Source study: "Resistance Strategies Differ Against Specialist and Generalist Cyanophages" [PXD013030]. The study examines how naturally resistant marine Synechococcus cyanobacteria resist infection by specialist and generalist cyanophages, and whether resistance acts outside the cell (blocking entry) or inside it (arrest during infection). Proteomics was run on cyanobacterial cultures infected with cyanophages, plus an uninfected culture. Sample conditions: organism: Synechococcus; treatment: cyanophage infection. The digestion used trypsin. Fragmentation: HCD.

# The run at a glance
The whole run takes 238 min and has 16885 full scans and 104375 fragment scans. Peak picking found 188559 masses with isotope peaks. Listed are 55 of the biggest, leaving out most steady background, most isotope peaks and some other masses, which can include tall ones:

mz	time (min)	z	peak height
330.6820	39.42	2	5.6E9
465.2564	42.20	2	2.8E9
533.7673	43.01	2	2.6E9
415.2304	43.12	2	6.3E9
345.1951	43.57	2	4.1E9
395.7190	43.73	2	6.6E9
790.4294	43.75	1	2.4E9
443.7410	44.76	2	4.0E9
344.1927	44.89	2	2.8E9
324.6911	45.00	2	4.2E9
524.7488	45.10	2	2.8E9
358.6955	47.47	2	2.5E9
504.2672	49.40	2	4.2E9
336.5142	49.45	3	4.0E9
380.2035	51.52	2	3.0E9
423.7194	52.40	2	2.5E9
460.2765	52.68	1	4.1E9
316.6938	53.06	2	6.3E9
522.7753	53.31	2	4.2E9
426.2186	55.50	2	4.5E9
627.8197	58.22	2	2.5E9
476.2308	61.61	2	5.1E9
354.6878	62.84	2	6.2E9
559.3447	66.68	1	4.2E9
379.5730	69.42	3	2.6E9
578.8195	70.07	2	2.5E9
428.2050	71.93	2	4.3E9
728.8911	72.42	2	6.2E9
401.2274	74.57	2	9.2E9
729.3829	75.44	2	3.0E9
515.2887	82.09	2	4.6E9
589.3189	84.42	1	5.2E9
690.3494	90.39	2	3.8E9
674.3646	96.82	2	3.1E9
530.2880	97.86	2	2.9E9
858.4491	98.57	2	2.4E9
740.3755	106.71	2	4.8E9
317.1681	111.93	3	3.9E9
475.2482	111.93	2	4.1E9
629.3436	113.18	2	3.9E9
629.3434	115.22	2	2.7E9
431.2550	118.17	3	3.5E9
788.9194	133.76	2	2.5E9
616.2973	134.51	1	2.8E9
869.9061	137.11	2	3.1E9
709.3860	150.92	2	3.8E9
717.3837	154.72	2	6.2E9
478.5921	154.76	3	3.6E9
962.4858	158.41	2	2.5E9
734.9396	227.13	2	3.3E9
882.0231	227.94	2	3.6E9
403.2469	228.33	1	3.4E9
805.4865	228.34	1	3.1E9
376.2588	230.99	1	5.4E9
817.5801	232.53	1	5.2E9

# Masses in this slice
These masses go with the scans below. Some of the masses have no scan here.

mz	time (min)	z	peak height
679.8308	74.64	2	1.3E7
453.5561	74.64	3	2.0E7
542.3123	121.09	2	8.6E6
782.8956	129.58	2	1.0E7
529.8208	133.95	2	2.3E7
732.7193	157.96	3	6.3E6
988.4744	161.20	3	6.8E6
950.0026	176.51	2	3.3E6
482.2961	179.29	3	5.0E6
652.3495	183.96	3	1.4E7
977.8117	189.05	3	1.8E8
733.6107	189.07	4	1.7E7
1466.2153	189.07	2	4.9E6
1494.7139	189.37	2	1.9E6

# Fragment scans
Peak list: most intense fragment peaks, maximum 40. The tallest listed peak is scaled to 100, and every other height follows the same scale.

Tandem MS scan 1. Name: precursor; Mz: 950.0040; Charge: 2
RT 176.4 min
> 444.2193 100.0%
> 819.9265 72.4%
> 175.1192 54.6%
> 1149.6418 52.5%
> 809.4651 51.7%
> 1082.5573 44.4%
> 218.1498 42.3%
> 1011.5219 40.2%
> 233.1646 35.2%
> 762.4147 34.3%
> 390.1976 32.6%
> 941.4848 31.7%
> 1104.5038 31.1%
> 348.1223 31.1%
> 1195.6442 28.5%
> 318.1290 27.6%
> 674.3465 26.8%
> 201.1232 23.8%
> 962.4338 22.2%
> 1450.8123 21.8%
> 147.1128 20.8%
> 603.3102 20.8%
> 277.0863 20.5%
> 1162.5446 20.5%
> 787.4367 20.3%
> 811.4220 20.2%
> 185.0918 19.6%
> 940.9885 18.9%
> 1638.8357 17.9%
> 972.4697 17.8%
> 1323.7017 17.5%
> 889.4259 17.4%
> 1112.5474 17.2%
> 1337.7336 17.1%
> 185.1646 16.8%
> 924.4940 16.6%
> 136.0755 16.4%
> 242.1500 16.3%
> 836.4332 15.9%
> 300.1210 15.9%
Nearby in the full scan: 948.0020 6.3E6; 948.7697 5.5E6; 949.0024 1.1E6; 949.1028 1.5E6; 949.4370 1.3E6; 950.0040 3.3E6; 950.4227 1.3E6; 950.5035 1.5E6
First choice: FIN(deam)SLQLASHLANVGDAK - probable, 95%
Fragment ions:
147.1128 y1 +K
218.1498 y2 +A
390.1976 y4 +GD
603.3102 y6 +NV
674.3465 y7 +A
787.4367 y8 +L
924.4940 y9 +H
1011.5219 y10 +S
1082.5573 y11 +A
1195.6442 y12 +L
1323.7017 y13 +Q
762.4147 y15^2 +SL
1638.8357 y16 +N(deam)
819.9265 y16^2
201.1232 y2-NH3
233.1646 a2
940.9885 precursor-H2O^2
941.4848 precursor-NH3^2
242.1500 internal-LQ

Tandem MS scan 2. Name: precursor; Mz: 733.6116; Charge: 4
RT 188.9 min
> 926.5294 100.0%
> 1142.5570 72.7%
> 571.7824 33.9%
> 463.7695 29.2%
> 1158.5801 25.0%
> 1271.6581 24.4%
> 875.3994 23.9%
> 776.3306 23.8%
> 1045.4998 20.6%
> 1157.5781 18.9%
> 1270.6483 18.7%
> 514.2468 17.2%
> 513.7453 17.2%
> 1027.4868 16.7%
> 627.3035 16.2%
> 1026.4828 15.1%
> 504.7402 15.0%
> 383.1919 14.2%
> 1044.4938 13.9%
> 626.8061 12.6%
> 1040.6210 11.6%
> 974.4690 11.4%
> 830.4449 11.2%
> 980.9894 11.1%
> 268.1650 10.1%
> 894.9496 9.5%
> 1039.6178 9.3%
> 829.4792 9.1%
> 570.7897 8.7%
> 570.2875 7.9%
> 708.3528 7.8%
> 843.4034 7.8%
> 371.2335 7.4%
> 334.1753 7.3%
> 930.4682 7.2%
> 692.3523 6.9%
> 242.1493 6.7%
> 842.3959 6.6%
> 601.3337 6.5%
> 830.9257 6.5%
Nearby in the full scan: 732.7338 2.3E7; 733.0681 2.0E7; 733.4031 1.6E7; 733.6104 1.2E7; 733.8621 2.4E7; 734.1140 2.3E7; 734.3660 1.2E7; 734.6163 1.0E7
First choice: GIYPAVDPLDSTSTMLQPAVVGDEHYR - probable, 90%
Fragment ions:
776.3306 y6
875.3994 y7 +V
974.4690 y8 +V
1045.4998 y9 +A
1142.5570 y10 +P
571.7824 y10^2
692.3523 y12^2 +LQ
334.1753 b3 +GIY
601.3337 b6 +PAV
1027.4868 y9-H2O
514.2468 y9-H2O^2
626.8061 y11-H2O^2
627.3035 y11-NH3^2
843.4034 y15-NH3^2
268.1650 internal-PAV
383.1919 internal-PAVD
Probable second peptide in the scan: VRVEDAGDTTLLPGELIELR (3+, m/z 732.73): y7 829.4792, b8 842.3959, y8 926.5294, y9 1039.6178, b10 1044.4938, b11 1157.5781

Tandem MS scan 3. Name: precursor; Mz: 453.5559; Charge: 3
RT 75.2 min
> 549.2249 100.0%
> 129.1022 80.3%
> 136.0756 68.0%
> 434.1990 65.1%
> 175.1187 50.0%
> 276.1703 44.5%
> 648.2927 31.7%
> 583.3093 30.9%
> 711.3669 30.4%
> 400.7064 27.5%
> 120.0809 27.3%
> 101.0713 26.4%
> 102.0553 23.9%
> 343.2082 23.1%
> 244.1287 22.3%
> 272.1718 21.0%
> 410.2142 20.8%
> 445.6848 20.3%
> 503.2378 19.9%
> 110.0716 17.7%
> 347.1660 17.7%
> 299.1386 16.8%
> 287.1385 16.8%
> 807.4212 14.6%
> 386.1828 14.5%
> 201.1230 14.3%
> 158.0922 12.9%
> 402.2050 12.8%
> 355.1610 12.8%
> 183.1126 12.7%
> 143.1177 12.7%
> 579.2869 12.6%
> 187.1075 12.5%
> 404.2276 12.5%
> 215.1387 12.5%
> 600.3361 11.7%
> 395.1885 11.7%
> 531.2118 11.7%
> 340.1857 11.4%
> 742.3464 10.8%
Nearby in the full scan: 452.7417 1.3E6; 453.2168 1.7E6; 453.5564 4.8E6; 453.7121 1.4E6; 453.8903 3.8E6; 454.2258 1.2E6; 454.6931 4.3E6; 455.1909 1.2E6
First choice: KDPLEQVDSGDR - secure, 99%
Fragment ions:
175.1187 y1 +R
347.1660 y3 +GD
434.1990 y4 +S
549.2249 y5 +D
648.2927 y6 +V
244.1287 b2 +KD
583.3093 b5 +PLE
711.3669 b6 +Q
158.0922 y1-NH3
531.2118 y5-H2O
340.1857 internal-PLE
101.0713 immonium Q
102.0553 immonium E

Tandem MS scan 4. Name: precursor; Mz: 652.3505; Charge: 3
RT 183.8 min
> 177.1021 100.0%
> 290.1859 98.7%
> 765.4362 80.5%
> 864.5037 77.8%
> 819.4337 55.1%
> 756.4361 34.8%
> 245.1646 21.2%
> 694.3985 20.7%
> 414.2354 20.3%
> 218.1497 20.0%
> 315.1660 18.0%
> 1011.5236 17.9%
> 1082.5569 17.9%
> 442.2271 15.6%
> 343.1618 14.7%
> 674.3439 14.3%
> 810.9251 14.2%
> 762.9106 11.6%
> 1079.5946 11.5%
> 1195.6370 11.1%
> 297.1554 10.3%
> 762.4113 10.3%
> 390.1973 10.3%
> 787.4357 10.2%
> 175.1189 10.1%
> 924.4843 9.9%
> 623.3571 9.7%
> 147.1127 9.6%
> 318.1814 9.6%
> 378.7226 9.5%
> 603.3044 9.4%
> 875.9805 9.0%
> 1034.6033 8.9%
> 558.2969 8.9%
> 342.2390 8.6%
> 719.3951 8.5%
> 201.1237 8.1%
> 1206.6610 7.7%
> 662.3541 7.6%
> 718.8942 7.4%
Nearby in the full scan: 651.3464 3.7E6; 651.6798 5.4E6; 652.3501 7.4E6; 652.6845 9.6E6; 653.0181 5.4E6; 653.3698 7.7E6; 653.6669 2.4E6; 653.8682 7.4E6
Relative to scan 1, the neutral mass is about 56.04 Da heavier. The peaks in common include that scan's y6, y7, y8, y9, y10, y11, y12 and y15^2.
First choice: (cam)-FINSLQLASHLANVGDAK - probable, 85%; or anything else - outside chance, 15%
Fragment ions:
147.1127 y1 +K
218.1497 y2 +A
390.1973 y4 +GD
603.3044 y6 +NV
674.3439 y7 +A
787.4357 y8 +L
924.4843 y9 +H
1011.5236 y10 +S
1082.5569 y11 +A
1195.6370 y12 +L
662.3541 y13^2 +Q
718.8942 y14^2 +L
762.4113 y15^2 +S
819.4337 y16^2 +N
875.9805 y17^2 +I
318.1814 b2 +(cam)-FI
201.1237 y2-NH3
315.1660 y3-H2O
810.9251 y16-NH3^2
177.1021 a1
290.1859 a2
343.1618 internal-VGDA
719.3951 y14^2 isotope
762.9106 y15^2 isotope

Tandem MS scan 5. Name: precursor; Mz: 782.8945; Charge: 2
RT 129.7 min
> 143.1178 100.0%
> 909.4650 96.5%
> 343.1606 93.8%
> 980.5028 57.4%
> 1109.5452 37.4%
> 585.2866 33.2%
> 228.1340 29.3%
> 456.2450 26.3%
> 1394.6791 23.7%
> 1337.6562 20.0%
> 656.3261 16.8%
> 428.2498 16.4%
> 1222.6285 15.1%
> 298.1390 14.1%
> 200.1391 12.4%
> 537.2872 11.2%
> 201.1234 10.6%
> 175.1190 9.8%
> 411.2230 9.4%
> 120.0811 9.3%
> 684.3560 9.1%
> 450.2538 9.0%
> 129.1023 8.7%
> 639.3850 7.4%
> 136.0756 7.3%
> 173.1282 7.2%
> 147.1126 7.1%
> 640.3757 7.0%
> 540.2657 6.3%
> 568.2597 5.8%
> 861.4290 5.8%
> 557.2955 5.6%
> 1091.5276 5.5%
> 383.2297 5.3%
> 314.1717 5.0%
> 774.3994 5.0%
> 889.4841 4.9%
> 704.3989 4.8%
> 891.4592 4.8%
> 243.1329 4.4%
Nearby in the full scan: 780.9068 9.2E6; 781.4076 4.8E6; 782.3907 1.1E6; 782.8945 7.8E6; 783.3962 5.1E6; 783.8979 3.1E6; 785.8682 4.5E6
First choice: (cam)-LGDLEAPQFSTTTK - probable, 85%; or anything else - outside chance, 15%
Fragment ions:
147.1126 y1 +K
450.2538 y4 +TTT
537.2872 y5 +S
684.3560 y6 +F
909.4650 y8 +PQ
980.5028 y9 +A
1109.5452 y10 +E
1222.6285 y11 +L
1337.6562 y12 +D
1394.6791 y13 +G
228.1340 b2 +(cam)-LG
343.1606 b3 +D
456.2450 b4 +L
585.2866 b5 +E
656.3261 b6 +A
129.1023 y1-H2O
891.4592 y8-H2O
1091.5276 y10-H2O
143.1178 a1
200.1391 a2
428.2498 a4
557.2955 a5
243.1329 internal-LE
298.1390 internal-EAP
314.1717 internal-LEA
411.2230 internal-LEAP
120.0811 immonium F

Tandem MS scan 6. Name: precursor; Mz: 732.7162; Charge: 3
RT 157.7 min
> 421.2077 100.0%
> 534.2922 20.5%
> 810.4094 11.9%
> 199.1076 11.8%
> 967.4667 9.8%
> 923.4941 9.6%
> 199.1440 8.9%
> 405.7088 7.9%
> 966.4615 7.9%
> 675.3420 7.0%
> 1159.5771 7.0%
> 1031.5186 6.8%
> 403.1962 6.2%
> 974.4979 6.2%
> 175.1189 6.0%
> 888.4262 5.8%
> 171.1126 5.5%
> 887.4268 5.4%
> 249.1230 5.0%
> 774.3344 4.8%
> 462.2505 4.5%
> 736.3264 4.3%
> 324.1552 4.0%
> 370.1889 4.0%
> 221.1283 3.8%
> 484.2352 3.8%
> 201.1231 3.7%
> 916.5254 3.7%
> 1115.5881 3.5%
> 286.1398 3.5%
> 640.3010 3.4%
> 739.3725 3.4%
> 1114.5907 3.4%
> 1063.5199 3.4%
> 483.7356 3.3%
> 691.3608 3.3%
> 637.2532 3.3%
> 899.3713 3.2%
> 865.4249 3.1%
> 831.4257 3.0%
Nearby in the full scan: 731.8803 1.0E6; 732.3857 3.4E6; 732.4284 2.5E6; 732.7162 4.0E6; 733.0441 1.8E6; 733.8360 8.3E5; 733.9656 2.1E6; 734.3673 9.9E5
First choice: REPDAAVAIIGAGPTGVELAC(cam)K isolated at M+1 - probable, 90%
Fragment ions:
974.4979 y9
1031.5186 y10 +G
1159.5771 y12 +GA
640.3010 b6
739.3725 b7 +V
370.1889 b7^2
810.4094 b8 +A
405.7088 b8^2
923.4941 b9 +I
462.2505 b9^2

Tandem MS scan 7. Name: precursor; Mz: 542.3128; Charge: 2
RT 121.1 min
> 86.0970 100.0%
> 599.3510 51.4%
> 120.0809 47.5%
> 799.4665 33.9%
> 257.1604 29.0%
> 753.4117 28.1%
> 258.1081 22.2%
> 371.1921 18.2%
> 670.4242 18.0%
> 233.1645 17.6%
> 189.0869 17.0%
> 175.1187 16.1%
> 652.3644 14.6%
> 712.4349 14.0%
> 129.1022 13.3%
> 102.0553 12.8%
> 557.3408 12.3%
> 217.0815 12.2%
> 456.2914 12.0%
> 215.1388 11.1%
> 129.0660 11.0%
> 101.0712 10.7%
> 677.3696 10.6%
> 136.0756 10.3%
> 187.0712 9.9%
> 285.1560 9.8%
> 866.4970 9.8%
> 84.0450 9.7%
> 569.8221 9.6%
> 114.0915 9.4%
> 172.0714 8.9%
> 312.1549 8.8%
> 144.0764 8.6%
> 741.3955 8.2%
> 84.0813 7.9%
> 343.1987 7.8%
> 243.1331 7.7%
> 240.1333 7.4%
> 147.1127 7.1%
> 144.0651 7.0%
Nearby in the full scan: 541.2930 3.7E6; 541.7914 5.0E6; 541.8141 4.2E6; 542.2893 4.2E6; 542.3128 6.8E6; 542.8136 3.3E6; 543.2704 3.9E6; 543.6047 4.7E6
First choice: (cam)-NLEITPALR - probable, 90%
Fragment ions:
175.1187 y1 +R
456.2914 y4 +PAL
557.3408 y5 +T
670.4242 y6 +I
799.4665 y7 +E
172.0714 b1 +(cam)-N
285.1560 b2 +L
144.0764 a1
257.1604 a2
84.0450 immonium E-H2O
86.0970 immonium L/I
102.0553 immonium E

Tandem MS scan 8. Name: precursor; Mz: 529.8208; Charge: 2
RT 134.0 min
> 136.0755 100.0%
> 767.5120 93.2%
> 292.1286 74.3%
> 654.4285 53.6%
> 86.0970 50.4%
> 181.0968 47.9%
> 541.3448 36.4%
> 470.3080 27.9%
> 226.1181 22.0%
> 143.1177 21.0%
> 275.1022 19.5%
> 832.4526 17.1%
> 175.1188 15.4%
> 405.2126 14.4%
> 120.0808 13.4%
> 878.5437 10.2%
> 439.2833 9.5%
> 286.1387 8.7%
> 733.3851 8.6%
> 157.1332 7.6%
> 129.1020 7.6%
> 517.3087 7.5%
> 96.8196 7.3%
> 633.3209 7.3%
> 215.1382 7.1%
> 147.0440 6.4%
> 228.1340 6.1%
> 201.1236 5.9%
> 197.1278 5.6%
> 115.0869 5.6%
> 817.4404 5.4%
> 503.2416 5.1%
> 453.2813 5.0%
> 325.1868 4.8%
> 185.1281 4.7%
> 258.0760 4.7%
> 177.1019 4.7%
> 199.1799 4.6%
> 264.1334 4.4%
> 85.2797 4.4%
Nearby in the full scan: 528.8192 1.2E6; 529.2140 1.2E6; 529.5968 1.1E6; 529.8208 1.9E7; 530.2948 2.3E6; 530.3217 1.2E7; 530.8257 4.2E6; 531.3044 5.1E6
First choice: YQLLAPVVR - secure, 99%
Fragment ions:
175.1188 y1 +R
470.3080 y4 +PVV
541.3448 y5 +A
654.4285 y6 +L
767.5120 y7 +L
292.1286 b2 +YQ
405.2126 b3 +L
453.2813 y4-NH3
878.5437 y8-NH3
275.1022 b2-NH3
264.1334 a2
157.1332 internal-LA-CO
185.1281 internal-LA
197.1278 internal-PV
86.0970 immonium L/I
136.0755 immonium Y

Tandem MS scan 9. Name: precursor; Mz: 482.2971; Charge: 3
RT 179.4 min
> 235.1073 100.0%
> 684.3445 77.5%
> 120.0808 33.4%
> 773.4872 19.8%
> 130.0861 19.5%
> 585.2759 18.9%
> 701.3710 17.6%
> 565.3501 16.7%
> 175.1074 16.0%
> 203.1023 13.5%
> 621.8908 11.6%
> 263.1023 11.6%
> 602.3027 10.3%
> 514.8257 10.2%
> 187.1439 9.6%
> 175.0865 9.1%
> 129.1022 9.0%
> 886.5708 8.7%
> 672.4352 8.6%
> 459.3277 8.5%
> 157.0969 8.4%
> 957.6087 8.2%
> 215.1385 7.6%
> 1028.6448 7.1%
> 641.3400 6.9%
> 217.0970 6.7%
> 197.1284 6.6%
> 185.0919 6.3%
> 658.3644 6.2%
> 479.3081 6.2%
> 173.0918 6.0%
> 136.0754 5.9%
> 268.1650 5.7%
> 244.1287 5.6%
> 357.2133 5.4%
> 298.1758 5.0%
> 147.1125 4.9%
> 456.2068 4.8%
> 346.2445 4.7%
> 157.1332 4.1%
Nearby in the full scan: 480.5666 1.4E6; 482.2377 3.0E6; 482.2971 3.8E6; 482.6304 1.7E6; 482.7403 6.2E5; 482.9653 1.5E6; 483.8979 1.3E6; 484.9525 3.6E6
First choice: TTLTAAITNVLAKK - secure, 99%
Fragment ions:
147.1125 y1 +K
346.2445 y3 +AK
459.3277 y4 +L
672.4352 y6 +NV
773.4872 y7 +T
886.5708 y8 +I
957.6087 y9 +A
479.3081 y9^2
1028.6448 y10 +A
514.8257 y10^2
565.3501 y11^2 +T
621.8908 y12^2 +L
203.1023 b2 +TT
129.1022 y1-H2O
130.0861 y1-NH3
185.0919 b2-H2O
298.1758 b3-H2O
175.1074 a2
244.1287 internal-TAA
357.2133 internal-LTAA

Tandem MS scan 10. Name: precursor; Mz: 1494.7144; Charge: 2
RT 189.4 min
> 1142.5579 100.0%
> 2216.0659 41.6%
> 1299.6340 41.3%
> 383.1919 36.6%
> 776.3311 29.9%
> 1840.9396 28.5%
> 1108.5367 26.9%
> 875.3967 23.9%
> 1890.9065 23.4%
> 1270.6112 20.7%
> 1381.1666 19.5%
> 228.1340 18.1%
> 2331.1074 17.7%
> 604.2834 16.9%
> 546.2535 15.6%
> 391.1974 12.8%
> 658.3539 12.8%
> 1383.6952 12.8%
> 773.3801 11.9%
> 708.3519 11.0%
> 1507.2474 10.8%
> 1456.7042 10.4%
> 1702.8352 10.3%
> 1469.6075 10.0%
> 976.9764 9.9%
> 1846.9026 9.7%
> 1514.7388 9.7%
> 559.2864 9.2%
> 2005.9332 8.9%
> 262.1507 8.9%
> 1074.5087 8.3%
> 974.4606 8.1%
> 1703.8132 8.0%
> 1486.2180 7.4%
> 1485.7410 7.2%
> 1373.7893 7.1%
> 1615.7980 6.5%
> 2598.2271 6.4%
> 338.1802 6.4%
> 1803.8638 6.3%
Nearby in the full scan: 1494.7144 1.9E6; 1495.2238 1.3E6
First choice: (cam)-GIYPAVDPLDSTSTMLQPAVVGDEHYR - uncertain, 40%; or anything else - uncertain, 60%
Fragment ions:
338.1802 y2 +YR
604.2834 y4 +EH
776.3311 y6 +GD
875.3967 y7 +V
974.4606 y8 +V
1142.5579 y10 +PA
1270.6112 y11 +Q
1383.6952 y12 +L
1514.7388 y13 +M
1615.7980 y14 +T
1702.8352 y15 +S
1803.8638 y16 +T
1890.9065 y17 +S
2005.9332 y18 +D
2216.0659 y20 +PL
1108.5367 y20^2
2331.1074 y21 +D
2598.2271 y24 +PAV
1299.6340 y24^2
1381.1666 y25^2 +Y
228.1340 b2 +(cam)-GI
391.1974 b3 +Y
559.2864 b5 +PA
658.3539 b6 +V
773.3801 b7 +D
1846.9026 b17
1456.7042 b14-H2O
1485.7410 precursor-H2O^2
1486.2180 precursor-NH3^2
383.1919 internal-PAVD

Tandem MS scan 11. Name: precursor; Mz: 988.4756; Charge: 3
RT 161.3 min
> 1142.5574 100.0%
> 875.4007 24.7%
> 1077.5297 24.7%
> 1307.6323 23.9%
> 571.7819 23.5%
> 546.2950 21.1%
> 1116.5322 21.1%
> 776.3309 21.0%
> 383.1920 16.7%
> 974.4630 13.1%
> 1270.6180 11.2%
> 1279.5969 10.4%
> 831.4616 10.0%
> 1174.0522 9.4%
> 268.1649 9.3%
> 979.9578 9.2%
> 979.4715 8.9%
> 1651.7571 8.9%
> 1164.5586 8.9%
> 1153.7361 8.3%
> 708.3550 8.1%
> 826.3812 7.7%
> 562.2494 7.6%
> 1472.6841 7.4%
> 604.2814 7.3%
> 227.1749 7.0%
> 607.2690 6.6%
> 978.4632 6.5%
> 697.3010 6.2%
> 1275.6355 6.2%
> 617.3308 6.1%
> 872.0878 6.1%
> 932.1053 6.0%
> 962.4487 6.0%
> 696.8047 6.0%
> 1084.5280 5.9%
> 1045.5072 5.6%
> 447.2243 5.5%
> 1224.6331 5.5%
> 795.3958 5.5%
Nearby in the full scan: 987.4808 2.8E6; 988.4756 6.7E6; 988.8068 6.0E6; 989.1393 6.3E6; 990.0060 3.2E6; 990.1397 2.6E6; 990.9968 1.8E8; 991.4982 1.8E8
First choice: not identified

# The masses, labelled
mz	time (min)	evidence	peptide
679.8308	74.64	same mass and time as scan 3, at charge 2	KDPLEQVDSGDR
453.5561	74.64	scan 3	KDPLEQVDSGDR
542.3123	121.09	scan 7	(cam)-NLEITPALR
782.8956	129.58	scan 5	(cam)-LGDLEAPQFSTTTK
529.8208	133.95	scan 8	YQLLAPVVR
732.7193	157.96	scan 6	REPDAAVAIIGAGPTGVELAC(cam)K isolated at M+1
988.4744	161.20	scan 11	unknown
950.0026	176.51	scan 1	FIN(deam)SLQLASHLANVGDAK
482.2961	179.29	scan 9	TTLTAAITNVLAKK
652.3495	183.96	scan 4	(cam)-FINSLQLASHLANVGDAK
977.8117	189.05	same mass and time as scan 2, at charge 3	GIYPAVDPLDSTSTMLQPAVVGDEHYR
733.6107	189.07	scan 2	GIYPAVDPLDSTSTMLQPAVVGDEHYR
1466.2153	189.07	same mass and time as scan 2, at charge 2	GIYPAVDPLDSTSTMLQPAVVGDEHYR
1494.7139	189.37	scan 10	(cam)-GIYPAVDPLDSTSTMLQPAVVGDEHYR (only a guess)